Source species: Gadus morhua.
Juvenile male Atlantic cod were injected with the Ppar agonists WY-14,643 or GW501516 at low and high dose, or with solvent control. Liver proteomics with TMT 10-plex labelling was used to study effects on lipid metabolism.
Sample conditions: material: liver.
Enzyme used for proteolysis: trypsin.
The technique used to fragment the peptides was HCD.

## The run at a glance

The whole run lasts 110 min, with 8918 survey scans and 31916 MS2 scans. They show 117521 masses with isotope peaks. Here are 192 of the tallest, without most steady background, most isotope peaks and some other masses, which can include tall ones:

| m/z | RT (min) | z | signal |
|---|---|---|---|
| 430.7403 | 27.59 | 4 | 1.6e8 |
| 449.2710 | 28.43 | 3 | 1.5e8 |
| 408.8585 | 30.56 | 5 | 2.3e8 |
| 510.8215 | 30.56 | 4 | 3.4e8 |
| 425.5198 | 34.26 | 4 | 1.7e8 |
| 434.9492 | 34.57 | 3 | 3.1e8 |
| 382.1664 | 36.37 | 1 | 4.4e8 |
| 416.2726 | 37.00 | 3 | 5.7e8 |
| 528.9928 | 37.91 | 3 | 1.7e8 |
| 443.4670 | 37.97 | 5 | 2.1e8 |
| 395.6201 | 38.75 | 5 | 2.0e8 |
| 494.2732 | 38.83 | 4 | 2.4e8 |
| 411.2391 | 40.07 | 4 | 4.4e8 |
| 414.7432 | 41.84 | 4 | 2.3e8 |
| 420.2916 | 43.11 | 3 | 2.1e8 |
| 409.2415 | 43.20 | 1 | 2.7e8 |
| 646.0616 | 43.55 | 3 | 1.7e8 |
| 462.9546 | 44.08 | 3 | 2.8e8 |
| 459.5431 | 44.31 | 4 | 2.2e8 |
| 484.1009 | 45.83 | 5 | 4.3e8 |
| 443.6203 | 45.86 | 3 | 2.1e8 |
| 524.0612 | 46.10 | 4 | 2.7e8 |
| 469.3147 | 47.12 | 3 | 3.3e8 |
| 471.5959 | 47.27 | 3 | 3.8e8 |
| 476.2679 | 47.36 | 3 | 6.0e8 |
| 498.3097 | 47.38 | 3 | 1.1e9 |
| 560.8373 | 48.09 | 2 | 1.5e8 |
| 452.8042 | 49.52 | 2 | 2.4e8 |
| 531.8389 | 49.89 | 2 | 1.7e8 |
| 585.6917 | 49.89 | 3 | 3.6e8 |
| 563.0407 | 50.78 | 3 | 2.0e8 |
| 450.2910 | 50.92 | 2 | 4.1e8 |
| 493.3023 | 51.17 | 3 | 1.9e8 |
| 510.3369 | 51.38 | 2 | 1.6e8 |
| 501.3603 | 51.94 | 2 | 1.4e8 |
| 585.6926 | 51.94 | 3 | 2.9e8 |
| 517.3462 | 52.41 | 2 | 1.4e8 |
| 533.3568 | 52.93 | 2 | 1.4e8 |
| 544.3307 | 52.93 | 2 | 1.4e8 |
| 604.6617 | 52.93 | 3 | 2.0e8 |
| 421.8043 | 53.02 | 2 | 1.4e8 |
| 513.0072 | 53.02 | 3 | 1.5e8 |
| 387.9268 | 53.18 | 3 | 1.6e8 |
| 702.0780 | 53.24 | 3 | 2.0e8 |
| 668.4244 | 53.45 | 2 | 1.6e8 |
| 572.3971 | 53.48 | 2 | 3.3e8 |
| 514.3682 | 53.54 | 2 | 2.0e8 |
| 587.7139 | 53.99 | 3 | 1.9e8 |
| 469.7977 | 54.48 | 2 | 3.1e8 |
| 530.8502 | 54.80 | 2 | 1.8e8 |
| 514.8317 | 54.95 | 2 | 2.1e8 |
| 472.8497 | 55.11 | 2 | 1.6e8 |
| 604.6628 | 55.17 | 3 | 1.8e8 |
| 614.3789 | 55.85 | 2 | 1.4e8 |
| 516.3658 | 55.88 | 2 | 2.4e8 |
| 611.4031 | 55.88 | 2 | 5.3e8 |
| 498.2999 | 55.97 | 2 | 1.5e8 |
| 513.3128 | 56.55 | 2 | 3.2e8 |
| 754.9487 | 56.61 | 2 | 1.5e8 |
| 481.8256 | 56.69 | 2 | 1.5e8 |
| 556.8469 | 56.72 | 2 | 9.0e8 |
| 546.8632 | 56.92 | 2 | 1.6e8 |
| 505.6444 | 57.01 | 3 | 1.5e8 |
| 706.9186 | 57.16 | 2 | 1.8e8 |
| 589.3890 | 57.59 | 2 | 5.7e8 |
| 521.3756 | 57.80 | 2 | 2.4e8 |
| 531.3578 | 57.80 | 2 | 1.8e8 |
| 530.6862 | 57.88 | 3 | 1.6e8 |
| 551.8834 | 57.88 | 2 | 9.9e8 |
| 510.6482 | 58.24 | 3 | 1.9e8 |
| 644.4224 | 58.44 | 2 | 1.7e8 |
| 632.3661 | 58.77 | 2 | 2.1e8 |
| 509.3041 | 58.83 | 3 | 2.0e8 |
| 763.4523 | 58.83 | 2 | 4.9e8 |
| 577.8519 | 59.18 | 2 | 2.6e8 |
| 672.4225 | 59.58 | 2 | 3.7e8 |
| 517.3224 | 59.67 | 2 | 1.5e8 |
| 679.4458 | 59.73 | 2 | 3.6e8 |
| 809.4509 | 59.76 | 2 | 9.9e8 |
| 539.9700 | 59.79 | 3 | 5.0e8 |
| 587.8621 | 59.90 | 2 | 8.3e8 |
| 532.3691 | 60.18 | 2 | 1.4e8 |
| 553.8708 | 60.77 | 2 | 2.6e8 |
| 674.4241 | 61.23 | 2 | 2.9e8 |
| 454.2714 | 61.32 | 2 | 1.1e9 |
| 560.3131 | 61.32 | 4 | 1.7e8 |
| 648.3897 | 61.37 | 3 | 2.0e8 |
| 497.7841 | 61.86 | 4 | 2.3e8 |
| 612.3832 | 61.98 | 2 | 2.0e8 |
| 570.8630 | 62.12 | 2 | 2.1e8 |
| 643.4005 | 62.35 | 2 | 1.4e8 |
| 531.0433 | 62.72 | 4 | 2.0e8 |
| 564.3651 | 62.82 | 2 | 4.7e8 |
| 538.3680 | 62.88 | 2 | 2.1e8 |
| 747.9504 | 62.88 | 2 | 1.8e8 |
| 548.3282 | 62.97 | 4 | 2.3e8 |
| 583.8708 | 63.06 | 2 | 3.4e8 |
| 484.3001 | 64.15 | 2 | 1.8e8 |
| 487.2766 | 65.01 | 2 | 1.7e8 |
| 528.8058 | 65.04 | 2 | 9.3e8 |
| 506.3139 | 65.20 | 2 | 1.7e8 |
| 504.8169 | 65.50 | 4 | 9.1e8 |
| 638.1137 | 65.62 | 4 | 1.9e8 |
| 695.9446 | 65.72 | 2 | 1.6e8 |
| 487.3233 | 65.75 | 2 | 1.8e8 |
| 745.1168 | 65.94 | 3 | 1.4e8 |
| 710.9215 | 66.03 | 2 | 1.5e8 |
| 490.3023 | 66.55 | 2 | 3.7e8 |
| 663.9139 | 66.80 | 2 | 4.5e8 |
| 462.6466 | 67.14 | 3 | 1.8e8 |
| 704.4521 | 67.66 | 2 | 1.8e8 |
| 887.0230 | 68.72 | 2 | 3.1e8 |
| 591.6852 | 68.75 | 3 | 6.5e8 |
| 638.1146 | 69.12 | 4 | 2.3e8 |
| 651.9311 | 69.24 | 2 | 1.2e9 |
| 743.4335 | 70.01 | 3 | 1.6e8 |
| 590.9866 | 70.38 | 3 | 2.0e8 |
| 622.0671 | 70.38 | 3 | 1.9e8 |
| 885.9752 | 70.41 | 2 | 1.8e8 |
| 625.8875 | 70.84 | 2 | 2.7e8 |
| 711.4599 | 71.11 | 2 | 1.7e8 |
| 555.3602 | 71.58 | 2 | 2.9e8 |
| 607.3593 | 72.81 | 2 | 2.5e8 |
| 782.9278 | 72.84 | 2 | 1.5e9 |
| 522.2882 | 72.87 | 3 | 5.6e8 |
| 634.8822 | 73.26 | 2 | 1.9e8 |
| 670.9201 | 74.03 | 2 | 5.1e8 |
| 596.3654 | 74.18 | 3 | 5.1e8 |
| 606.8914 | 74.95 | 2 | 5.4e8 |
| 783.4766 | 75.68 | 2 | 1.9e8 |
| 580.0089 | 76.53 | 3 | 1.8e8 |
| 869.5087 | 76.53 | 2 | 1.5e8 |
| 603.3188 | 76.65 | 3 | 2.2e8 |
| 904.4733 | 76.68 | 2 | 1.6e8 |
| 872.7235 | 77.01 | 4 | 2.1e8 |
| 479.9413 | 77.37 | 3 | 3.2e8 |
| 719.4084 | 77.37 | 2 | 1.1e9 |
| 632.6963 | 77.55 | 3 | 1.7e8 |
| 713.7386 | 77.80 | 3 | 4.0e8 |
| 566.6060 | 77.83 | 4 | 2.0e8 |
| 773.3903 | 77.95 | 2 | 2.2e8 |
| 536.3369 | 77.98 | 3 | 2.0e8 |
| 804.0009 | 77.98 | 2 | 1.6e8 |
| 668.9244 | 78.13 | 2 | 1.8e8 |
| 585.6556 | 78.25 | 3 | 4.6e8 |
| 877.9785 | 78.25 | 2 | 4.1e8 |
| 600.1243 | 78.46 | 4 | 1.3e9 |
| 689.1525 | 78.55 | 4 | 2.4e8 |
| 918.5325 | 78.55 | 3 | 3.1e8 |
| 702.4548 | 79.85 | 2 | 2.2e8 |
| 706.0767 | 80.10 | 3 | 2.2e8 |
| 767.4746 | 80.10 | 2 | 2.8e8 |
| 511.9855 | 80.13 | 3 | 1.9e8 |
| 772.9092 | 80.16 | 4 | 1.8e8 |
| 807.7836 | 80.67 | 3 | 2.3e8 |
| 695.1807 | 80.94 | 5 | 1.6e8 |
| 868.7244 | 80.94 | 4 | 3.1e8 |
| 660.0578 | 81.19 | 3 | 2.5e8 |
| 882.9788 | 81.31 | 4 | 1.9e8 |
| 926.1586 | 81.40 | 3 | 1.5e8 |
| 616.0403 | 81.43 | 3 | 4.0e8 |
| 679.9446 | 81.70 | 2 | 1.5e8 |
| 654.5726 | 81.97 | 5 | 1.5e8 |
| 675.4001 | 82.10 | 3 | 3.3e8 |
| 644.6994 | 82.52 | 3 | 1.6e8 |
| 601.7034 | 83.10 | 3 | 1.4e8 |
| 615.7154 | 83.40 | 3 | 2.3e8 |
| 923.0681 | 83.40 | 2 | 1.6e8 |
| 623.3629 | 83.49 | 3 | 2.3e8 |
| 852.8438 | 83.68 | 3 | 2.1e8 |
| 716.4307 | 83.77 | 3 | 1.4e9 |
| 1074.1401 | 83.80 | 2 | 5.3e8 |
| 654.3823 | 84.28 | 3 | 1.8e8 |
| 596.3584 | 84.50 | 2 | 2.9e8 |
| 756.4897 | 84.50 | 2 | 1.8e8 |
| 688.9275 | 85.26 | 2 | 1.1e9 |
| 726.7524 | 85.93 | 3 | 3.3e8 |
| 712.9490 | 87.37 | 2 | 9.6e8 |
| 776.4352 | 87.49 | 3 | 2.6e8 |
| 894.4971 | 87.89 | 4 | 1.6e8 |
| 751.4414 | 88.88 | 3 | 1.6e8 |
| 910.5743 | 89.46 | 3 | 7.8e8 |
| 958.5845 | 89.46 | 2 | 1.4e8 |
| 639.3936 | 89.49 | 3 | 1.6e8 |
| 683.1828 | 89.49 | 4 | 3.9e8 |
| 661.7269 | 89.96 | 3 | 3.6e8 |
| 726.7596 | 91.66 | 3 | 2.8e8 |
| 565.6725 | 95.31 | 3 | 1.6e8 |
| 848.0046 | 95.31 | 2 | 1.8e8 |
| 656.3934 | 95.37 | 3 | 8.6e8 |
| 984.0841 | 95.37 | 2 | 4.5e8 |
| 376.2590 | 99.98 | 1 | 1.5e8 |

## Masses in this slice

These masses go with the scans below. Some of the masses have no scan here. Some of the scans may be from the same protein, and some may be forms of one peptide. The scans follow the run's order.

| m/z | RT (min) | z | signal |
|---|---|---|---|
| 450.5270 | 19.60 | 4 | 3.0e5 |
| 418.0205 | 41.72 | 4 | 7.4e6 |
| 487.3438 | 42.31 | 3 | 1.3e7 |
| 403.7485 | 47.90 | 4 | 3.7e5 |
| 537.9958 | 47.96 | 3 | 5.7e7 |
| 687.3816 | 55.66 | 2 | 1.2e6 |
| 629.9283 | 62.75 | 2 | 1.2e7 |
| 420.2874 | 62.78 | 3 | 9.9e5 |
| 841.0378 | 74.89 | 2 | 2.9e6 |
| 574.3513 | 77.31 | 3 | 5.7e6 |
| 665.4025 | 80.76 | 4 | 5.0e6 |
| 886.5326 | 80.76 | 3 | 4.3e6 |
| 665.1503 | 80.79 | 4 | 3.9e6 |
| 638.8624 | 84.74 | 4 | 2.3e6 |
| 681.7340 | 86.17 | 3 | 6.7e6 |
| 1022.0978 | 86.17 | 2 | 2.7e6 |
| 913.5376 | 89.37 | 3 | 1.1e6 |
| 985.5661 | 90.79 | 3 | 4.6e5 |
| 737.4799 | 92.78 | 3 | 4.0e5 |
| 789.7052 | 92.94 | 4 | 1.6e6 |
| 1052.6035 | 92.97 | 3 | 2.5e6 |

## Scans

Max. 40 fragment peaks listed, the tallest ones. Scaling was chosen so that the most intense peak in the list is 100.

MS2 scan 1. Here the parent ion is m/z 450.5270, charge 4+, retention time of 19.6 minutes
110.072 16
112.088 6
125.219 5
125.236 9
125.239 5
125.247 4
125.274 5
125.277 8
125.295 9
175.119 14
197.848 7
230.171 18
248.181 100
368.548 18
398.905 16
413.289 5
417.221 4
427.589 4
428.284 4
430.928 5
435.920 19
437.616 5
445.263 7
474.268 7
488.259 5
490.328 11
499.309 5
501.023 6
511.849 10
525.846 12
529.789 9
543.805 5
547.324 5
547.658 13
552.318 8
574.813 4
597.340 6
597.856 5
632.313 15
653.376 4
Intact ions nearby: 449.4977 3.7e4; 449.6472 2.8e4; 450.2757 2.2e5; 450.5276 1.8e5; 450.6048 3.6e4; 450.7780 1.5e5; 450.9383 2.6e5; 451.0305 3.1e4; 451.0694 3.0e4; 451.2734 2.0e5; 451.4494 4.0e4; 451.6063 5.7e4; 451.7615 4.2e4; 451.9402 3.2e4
Proposed peptides:
- (+229.16)-VK(+229.16)RPGAVGSANQR isolated at M+1 (confidence 75%)
Identified fragments: imm R-NH3 at 112.088, y_1 at 175.119, whole tag at 230.171, b_3-NH3 2+ at 413.289, y_3 at 417.221, b_9 3+ at 437.616, y_4 at 488.259, b_5-NH3 2+ at 490.328, b_11 3+ at 499.309, b_6-NH3 2+ at 525.846, y_6 at 632.313

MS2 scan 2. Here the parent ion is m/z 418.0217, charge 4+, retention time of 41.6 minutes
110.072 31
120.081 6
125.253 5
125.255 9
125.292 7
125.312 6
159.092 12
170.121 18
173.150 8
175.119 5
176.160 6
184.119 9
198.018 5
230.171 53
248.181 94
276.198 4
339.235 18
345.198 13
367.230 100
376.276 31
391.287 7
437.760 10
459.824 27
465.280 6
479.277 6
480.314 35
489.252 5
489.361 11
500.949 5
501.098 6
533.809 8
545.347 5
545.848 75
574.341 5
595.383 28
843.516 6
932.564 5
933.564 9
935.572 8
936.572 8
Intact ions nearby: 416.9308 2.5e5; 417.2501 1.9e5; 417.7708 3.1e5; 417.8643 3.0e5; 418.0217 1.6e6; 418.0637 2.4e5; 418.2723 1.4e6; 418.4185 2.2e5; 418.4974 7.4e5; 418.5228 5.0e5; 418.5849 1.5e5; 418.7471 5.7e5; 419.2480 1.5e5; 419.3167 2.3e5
Proposed peptides:
- (+229.16)-HLRYHK(+229.16)K(+229.16) (confidence 35%)
Identified fragments: imm H at 110.072, b_1 2+ at 184.119, whole tag at 230.171, a_1 at 339.235, b_1 at 367.230, y_1 at 376.276, b_2 at 480.314, y_5 2+ at 595.383

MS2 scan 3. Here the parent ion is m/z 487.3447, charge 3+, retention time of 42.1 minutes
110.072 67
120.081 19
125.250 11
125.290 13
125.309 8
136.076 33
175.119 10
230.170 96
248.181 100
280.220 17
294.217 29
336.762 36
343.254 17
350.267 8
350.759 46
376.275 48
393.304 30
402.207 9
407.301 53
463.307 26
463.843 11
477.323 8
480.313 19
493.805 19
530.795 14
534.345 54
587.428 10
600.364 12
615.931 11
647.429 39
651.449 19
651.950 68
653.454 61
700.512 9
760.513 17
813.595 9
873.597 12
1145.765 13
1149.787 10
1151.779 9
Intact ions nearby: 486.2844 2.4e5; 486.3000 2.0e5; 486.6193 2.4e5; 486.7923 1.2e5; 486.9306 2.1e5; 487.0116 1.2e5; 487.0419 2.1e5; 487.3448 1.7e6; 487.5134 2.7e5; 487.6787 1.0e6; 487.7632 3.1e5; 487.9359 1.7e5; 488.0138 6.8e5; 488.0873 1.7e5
Proposed peptides:
- (+229.16)-K(+229.16)IIIGTK(+229.16) (confidence 99%)
Identified fragments: whole tag at 230.170, b_1 2+ at 294.217, b_2 2+ at 350.759, y_1 at 376.275, b_3 2+ at 407.301, b_4 2+ at 463.843, y_2 at 477.323, y_3 at 534.345, b_1 at 587.428, y_4 at 647.429, b_2 at 700.512, y_5 at 760.513, b_3 at 813.595, y_6 at 873.597

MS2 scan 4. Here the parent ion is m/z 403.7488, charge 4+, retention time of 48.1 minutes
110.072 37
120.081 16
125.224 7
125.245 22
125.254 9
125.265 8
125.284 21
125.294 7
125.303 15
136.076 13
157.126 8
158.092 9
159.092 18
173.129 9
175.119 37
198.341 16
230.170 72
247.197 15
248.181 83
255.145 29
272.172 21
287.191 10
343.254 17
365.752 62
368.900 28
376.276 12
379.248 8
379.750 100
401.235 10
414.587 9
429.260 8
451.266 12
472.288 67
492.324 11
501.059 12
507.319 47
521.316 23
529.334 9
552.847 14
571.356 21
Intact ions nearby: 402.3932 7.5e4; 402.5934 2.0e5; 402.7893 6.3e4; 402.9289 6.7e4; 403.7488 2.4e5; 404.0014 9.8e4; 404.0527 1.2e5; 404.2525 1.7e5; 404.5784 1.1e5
Proposed peptides:
- (+229.16)-GNK(+229.16)PWVSLPR (confidence 99%)
Identified fragments: y_1-NH3 at 158.092, imm W at 159.092, y_1 at 175.119, whole tag at 230.170, y_2-NH3 at 255.145, y_2 at 272.172, b_1 at 287.191, b_3 2+ at 379.750, b_2 at 401.235, y_4 at 472.288, b_5 2+ at 521.316, y_5 at 571.356

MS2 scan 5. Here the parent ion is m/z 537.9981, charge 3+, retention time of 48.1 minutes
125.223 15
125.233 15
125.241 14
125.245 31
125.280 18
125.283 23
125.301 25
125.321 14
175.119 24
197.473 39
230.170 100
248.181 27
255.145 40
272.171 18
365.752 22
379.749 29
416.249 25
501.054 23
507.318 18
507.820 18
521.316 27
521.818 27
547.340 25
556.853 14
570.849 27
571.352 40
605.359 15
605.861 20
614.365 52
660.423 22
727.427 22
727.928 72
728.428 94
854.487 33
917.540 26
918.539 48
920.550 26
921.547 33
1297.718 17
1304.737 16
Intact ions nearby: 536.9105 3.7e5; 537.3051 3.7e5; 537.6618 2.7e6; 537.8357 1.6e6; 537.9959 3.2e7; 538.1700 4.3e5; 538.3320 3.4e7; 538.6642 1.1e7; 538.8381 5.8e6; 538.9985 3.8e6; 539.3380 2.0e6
Same neutral mass as scan 4, in a different charge state and at about the same time. Shared peaks include that scan's b_3 2+, b_5 2+, y_1, y_2 and y_5.
Proposed peptides:
- (+229.16)-GNK(+229.16)PWVSLPR (confidence 99%)
Identified fragments: y_1 at 175.119, whole tag at 230.170, y_2-NH3 at 255.145, y_2 at 272.171, b_3 2+ at 379.749, b_5 2+ at 521.316, b_5 2+ isotope at 521.818, b_6 2+ at 570.849, y_5 at 571.352, b_7-H2O 2+ at 605.359, b_7-H2O 2+ isotope at 605.861, b_7 2+ at 614.365, y_7 at 854.487

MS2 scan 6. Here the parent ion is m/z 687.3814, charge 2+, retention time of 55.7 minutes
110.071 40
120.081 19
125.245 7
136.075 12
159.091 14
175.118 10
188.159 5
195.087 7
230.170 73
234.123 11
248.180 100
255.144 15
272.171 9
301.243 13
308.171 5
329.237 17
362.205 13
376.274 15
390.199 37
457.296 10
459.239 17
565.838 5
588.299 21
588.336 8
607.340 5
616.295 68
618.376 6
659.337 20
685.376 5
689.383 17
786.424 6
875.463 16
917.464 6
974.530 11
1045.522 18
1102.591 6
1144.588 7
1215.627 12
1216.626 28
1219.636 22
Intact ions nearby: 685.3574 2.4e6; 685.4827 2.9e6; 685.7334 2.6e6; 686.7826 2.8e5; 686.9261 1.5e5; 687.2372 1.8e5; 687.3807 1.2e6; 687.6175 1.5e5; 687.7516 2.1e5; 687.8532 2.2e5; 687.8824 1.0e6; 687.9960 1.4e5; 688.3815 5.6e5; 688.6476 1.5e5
Proposed peptides:
- (+229.16)-VQMTWVQPR (confidence 99%)
Identified fragments: imm W at 159.091, y_1 at 175.118, whole tag at 230.170, y_2-NH3 at 255.144, y_2 at 272.171, a_1 at 301.243, b_1 at 329.237, b_2 at 457.296, y_7 2+ at 459.239, b_3 at 588.336, y_5 at 685.376, b_4 at 689.383, y_6 at 786.424, b_5 at 875.463, y_7 at 917.464, b_6 at 974.530, y_8 at 1045.522, b_7 at 1102.591

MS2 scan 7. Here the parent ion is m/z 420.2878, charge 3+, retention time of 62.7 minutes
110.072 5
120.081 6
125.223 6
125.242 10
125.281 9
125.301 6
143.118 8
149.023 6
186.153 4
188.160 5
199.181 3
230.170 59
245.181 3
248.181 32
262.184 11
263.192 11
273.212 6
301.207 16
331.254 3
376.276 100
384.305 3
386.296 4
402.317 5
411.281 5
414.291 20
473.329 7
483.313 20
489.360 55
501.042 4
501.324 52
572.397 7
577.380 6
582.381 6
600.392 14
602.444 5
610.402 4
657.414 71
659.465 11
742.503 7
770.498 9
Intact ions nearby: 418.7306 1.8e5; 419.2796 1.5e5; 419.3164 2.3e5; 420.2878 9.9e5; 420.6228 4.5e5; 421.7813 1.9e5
Proposed peptides:
- (+229.16)-ALSVGLIK(+229.16) (confidence 99%)
Identified fragments: whole tag at 230.170, y_2 2+ at 245.181, a_1 at 273.212, b_1 at 301.207, y_1 at 376.276, a_2 at 386.296, b_2 at 414.291, a_3 at 473.329, b_3-H2O at 483.313, y_2 at 489.360, b_3 at 501.324, a_4 at 572.397, b_4-H2O at 582.381, b_4 at 600.392, y_3 at 602.444, b_5 at 657.414, y_4 at 659.465, a_6 at 742.503, b_6 at 770.498

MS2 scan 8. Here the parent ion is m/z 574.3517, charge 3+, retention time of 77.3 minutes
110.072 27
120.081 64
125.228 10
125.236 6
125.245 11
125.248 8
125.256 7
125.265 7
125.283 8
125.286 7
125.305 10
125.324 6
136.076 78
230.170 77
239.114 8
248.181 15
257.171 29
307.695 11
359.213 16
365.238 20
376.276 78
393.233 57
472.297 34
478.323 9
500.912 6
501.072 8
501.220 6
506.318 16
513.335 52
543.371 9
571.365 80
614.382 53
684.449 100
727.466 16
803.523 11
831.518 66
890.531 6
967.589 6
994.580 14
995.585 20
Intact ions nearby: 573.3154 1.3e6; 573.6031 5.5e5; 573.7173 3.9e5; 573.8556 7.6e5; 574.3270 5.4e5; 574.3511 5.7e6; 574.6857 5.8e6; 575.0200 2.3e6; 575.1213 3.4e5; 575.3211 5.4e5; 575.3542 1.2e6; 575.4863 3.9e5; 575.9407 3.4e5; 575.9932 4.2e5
Proposed peptides:
- (+229.16)-ELVLFYITHK(+229.16) (confidence 99%)
Identified fragments: imm H at 110.072, imm F at 120.081, imm Y at 136.076, whole tag at 230.170, internal TH at 239.114, y_2 2+ at 257.171, y_3 2+ at 307.695, b_1 at 359.213, y_1 at 376.276, b_2 at 472.297, y_2 at 513.335, a_3 at 543.371, b_3 at 571.365, y_3 at 614.382, b_4 at 684.449, y_4 at 727.466, a_5 at 803.523, b_5 at 831.518, y_5 at 890.531, b_6 at 994.580

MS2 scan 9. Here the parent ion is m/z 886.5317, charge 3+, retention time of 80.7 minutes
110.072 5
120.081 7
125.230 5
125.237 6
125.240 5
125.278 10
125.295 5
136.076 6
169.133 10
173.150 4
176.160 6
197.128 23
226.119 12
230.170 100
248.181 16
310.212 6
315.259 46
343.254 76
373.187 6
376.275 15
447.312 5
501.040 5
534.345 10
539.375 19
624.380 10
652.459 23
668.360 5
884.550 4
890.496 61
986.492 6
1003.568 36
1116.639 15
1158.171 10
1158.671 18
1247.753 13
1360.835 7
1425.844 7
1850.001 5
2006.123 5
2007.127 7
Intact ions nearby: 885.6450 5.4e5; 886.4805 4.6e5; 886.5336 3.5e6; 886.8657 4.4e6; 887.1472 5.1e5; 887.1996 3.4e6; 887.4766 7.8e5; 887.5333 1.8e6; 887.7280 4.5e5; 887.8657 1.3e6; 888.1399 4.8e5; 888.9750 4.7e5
Proposed peptides:
- (+229.16)-IPVIPQFSWIK(+229.16)PC(+57.02)VSAK(+229.16) (confidence 99%)
Identified fragments: imm F at 120.081, internal PV-CO at 169.133, internal PV at 197.128, internal PQ at 226.119, whole tag at 230.170, internal PVI at 310.212, a_1 at 315.259, b_1 at 343.254, internal PQF at 373.187, y_1 at 376.275, y_2 at 447.312, y_3 at 534.345, b_3 at 539.375, y_7 2+ at 624.380, b_4 at 652.459, b_11 2+ at 884.550, y_6 at 890.496, y_13 2+ at 1003.568, y_16 2+ at 1158.171, y_16 2+ isotope at 1158.671, y_7 at 1247.753, y_8 at 1360.835, y_13 at 2006.123, y_13 isotope at 2007.127

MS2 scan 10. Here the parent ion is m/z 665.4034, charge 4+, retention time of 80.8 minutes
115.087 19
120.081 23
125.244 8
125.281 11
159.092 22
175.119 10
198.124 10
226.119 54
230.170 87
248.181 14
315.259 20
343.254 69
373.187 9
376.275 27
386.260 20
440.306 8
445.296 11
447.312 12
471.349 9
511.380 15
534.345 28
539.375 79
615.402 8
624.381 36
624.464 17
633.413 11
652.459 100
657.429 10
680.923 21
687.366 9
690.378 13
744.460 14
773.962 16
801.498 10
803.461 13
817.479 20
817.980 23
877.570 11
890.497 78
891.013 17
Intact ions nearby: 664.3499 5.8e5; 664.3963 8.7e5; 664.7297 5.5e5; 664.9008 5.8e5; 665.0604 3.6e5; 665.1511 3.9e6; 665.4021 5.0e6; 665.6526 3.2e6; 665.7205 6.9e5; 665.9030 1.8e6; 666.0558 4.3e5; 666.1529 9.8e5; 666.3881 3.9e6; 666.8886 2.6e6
Proposed peptides:
- (+229.16)-IPVIPQFSWIK(+229.16)PC(+57.02)VSAK(+229.16) isolated at M+1 (confidence 99%)
Identified fragments: imm F at 120.081, imm W at 159.092, internal PQ-CO at 198.124, internal PQ at 226.119, whole tag at 230.170, a_1 at 315.259, b_1 at 343.254, internal PQF at 373.187, y_1 at 376.275, b_2 at 440.306, y_2 at 447.312, internal IK(+229.16) at 471.349, a_3 at 511.380, y_3 at 534.345, b_3 at 539.375, y_4-H2O at 615.402, y_7 2+ at 624.381, a_4 at 624.464, y_4 at 633.413, b_4 at 652.459, internal WIK(+229.16) at 657.429, y_8 2+ at 680.923, internal SWIK(+229.16) at 744.460, y_9 2+ at 773.962, y_10 2+ at 817.479, y_10 2+ isotope at 817.980, b_6 at 877.570, y_6 at 890.497, y_11 2+ at 891.013

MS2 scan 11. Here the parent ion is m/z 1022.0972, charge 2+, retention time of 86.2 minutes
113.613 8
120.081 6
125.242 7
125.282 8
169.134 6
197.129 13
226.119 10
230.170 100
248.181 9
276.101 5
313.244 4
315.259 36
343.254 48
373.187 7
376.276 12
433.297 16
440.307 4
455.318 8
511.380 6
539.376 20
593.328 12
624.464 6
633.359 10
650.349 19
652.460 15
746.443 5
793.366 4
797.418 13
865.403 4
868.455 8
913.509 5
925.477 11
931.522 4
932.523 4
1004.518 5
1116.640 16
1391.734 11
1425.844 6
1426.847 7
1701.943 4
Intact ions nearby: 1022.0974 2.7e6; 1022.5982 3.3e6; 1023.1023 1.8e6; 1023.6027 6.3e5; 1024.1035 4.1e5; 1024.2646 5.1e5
Compared with scan 9, this peptide measures about 614.39 Da lighter. Recurring here: that scan's b_1, b_3 and b_4. Shifted by that mass: that scan's y_6 to 276.101 (y_2 here), y_7 to 633.359 (y_3 here), y_8 to 746.443 (y_4 here), y_13 to 1391.734 (y_9 here).
Proposed peptides:
- (+229.16)-IPVIPQFSWIK(+229.16)PC(+57.02) (confidence 99%)
Identified fragments: imm F at 120.081, whole tag at 230.170, y_2 at 276.101, a_1 at 315.259, b_1 at 343.254, internal PQF at 373.187, b_2 at 440.307, a_3 at 511.380, b_3 at 539.376, a_4 at 624.464, y_3 at 633.359, b_4 at 652.460, y_4 at 746.443, y_5 at 932.523, y_9 at 1391.734

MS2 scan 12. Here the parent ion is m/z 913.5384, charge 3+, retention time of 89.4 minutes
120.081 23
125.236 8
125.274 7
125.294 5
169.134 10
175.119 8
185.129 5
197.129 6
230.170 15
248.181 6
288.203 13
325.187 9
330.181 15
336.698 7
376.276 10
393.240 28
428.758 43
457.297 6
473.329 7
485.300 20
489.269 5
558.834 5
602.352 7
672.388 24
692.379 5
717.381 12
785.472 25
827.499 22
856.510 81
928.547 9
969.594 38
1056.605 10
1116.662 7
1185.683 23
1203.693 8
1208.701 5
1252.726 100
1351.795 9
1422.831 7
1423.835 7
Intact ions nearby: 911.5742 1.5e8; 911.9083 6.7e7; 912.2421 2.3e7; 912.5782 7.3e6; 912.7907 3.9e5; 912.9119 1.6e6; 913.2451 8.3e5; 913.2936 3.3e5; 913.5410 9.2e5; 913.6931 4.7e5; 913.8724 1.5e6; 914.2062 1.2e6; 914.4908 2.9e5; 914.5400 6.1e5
Proposed peptides:
- (+229.16)-VQSQLALFSIAVPVQTPSILEIR (confidence 99%)
Identified fragments: imm F at 120.081, internal VP-CO at 169.134, y_1 at 175.119, internal LA at 185.129, internal VP at 197.129, whole tag at 230.170, y_2 at 288.203, internal PVQ at 325.187, b_2 at 457.297, b_4 at 672.388, b_5 at 785.472, y_7 at 827.499, b_6 at 856.510, y_8 at 928.547, b_7 at 969.594, y_9 at 1056.605, b_8 at 1116.662, b_9-H2O at 1185.683, b_9 at 1203.693, y_11 at 1252.726, y_12 at 1351.795, y_13 at 1422.831, y_13 isotope at 1423.835

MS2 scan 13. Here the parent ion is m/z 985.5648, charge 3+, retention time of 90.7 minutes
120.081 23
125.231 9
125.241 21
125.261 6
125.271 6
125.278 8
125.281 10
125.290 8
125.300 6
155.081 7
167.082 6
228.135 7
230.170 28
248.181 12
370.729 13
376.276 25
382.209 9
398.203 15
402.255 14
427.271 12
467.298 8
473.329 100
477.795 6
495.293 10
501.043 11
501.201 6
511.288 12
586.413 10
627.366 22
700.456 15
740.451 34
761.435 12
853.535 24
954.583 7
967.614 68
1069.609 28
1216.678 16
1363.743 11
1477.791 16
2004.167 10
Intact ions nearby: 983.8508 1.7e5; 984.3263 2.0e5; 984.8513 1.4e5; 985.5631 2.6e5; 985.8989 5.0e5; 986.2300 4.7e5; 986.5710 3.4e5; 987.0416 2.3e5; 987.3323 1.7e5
Proposed peptides:
- (+229.16)-ATPQLLTDFFNPSVNLPGLNLPK(+229.16) (confidence 99%)
Identified fragments: imm F at 120.081, internal PG at 155.081, internal NL at 228.135, whole tag at 230.170, y_1 at 376.276, internal NLPG at 382.209, internal NPSV at 398.203, b_2 at 402.255, y_6-NH3 2+ at 427.271, y_2 at 473.329, internal PGLNL at 495.293, internal PSVNL at 511.288, y_3 at 586.413, b_4 at 627.366, y_4 at 700.456, b_5 at 740.451, b_6 at 853.535, b_7 at 954.583, y_7 at 967.614, b_8 at 1069.609, b_9 at 1216.678, b_10 at 1363.743, b_11 at 1477.791

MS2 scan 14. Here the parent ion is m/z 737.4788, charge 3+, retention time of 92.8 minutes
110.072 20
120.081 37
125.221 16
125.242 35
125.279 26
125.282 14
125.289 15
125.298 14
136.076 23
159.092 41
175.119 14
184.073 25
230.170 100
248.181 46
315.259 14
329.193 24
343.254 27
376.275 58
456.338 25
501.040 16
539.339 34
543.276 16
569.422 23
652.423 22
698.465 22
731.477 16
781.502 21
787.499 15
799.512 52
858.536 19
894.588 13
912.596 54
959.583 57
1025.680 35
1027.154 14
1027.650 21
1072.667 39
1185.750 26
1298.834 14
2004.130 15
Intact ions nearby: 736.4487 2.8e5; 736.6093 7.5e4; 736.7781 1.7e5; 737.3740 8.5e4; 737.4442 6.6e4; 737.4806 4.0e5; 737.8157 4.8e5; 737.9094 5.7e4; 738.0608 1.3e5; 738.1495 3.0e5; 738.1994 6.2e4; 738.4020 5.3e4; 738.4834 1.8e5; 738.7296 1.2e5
Proposed peptides:
- (+229.16)-LLLETLLLLTATK(+229.16)PGR (confidence 99%)
Identified fragments: y_1 at 175.119, whole tag at 230.170, a_1 at 315.259, y_3 at 329.193, b_1 at 343.254, b_2 at 456.338, b_3 at 569.422, b_4 at 698.465, precursor-H2O 3+ at 731.477, b_5-H2O at 781.502, y_5 at 787.499, b_5 at 799.512, y_6 at 858.536, b_6-H2O at 894.588, b_6 at 912.596, y_7 at 959.583, b_7 at 1025.680, y_8 at 1072.667, y_9 at 1185.750, y_10 at 1298.834

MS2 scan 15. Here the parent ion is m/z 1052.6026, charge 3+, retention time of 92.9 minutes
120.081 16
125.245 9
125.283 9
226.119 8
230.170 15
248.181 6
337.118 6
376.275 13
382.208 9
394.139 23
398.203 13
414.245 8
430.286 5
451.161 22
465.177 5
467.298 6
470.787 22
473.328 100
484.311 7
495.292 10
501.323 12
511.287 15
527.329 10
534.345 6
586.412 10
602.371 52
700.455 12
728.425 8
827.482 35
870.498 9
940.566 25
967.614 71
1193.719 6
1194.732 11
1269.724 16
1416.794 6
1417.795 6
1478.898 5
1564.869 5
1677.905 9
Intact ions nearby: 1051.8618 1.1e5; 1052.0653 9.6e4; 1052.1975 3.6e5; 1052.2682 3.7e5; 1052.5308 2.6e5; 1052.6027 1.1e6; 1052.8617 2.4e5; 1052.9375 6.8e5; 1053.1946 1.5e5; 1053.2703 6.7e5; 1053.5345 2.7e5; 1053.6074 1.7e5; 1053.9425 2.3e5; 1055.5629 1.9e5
Proposed peptides:
- (+229.16)-LSATPQLLTDFFNPSVNLPGLNLPK(+229.16) isolated at M+1 (confidence 98%)
Identified fragments: imm F at 120.081, internal PQ at 226.119, whole tag at 230.170, y_1 at 376.275, internal NLPG at 382.208, internal ATPQ at 398.203, b_2 at 430.286, y_2 at 473.328, y_7 2+ at 484.311, internal PGLNL at 495.292, b_3 at 501.323, internal PSVNL at 511.287, y_3 at 586.412, b_4 at 602.371, y_4 at 700.455, b_6 at 827.482, b_7 at 940.566, y_7 at 967.614, y_9 at 1194.732, b_10 at 1269.724, b_11 at 1416.794, b_11 isotope at 1417.795, b_13 at 1677.905

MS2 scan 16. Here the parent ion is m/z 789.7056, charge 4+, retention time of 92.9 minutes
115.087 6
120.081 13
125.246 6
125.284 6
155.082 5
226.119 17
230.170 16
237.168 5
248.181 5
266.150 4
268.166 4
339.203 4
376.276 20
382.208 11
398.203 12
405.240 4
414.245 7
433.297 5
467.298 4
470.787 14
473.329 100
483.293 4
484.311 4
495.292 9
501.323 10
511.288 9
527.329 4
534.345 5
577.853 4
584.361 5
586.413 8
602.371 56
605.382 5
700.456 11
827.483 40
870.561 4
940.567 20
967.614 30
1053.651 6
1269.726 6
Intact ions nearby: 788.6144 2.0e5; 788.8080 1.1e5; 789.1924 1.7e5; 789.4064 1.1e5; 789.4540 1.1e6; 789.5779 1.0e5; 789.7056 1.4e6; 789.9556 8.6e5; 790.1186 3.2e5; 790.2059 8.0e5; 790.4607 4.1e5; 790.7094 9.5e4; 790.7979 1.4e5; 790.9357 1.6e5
Proposed peptides:
- (+229.16)-LSATPQLLTDFFNPSVNLPGLNLPK(+229.16) isolated at M+1 (confidence 95%)
Identified fragments: imm F at 120.081, internal PG at 155.082, internal PQ at 226.119, whole tag at 230.170, y_2 2+ at 237.168, internal LPG at 268.166, internal PQL at 339.203, y_1 at 376.276, internal NLPG at 382.208, internal ATPQ at 398.203, y_2 at 473.329, y_7 2+ at 484.311, internal PGLNL at 495.292, b_3 at 501.323, internal PSVNL at 511.288, b_4-H2O at 584.361, y_3 at 586.413, b_4 at 602.371, y_4 at 700.456, b_6 at 827.483, y_6 at 870.561, b_7 at 940.567, y_7 at 967.614, b_8 at 1053.651, b_10 at 1269.726

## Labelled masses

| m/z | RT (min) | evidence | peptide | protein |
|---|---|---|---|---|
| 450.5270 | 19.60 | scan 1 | (+229.16)-VK(+229.16)RPGAVGSANQR isolated at M+1 (uncertain) | Arginase (A0A8C5FV41), if the peptide is right |
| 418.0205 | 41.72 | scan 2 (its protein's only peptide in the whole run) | (+229.16)-HLRYHK(+229.16)K(+229.16) (only a guess) | C2H2-type domain-containing protein (A0A8C5A8I5), if the peptide is right (rests on one peptide) |
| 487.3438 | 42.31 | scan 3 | (+229.16)-K(+229.16)IIIGTK(+229.16) | RPS4X |
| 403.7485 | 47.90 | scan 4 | (+229.16)-GNK(+229.16)PWVSLPR | RPS4X |
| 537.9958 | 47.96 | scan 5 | (+229.16)-GNK(+229.16)PWVSLPR | RPS4X |
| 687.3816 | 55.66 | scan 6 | (+229.16)-VQMTWVQPR | psmd13 |
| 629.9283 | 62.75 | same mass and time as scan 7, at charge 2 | (+229.16)-ALSVGLIK(+229.16) | psmd13 |
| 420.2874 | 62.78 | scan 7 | (+229.16)-ALSVGLIK(+229.16) | psmd13 |
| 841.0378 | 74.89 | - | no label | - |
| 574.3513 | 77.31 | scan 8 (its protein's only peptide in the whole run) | (+229.16)-ELVLFYITHK(+229.16) | bcl2l1 (rests on one peptide) |
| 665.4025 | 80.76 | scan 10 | (+229.16)-IPVIPQFSWIK(+229.16)PC(+57.02)VSAK(+229.16) isolated at M+1 | Arginase (A0A8C5FV41) |
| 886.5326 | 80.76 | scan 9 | (+229.16)-IPVIPQFSWIK(+229.16)PC(+57.02)VSAK(+229.16) | Arginase (A0A8C5FV41) |
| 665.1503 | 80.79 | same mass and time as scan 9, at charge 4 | (+229.16)-IPVIPQFSWIK(+229.16)PC(+57.02)VSAK(+229.16) | Arginase (A0A8C5FV41) |
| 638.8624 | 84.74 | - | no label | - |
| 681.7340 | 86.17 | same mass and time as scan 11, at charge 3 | (+229.16)-IPVIPQFSWIK(+229.16)PC(+57.02) | Arginase (A0A8C5FV41) |
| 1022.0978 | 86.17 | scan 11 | (+229.16)-IPVIPQFSWIK(+229.16)PC(+57.02) | Arginase (A0A8C5FV41) |
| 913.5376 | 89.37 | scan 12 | (+229.16)-VQSQLALFSIAVPVQTPSILEIR | PAS domain-containing protein (A0A8C5AV57) |
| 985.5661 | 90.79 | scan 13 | (+229.16)-ATPQLLTDFFNPSVNLPGLNLPK(+229.16) | PAS domain-containing protein (A0A8C5AV57) |
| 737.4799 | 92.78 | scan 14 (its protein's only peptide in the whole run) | (+229.16)-LLLETLLLLTATK(+229.16)PGR | Protein HGH1 homolog (A0A8C5CQZ4) (rests on one peptide) |
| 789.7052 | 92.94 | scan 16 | (+229.16)-LSATPQLLTDFFNPSVNLPGLNLPK(+229.16) isolated at M+1 | PAS domain-containing protein (A0A8C5AV57) |
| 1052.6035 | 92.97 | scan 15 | (+229.16)-LSATPQLLTDFFNPSVNLPGLNLPK(+229.16) isolated at M+1 | PAS domain-containing protein (A0A8C5AV57) |

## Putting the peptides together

- Scans 3, 4 and 5: 2 peptides of Ribosomal protein S4 X-linked (RPS4X, A0A8C4ZSJ7). These scans cover residues 172-178 and 275-284 of its 307 residues.
- Scans 6 and 7: 2 peptides of 26S proteasome non-ATPase regulatory subunit 13 (psmd13, A0A8C4Z8B4). These scans cover residues 334-341 and 351-359 of its 396 residues.
- Scans 9, 10 and 11: 2 peptides of Arginase (A0A8C5FV41). These scans cover residues 177-193 of its 342 residues. Scan 1 may belong here too.
- Scans 12, 13, 15 and 16: 3 peptides of PAS domain-containing protein (A0A8C5AV57). These scans cover residues 261-283 and 689-713 of its 1136 residues.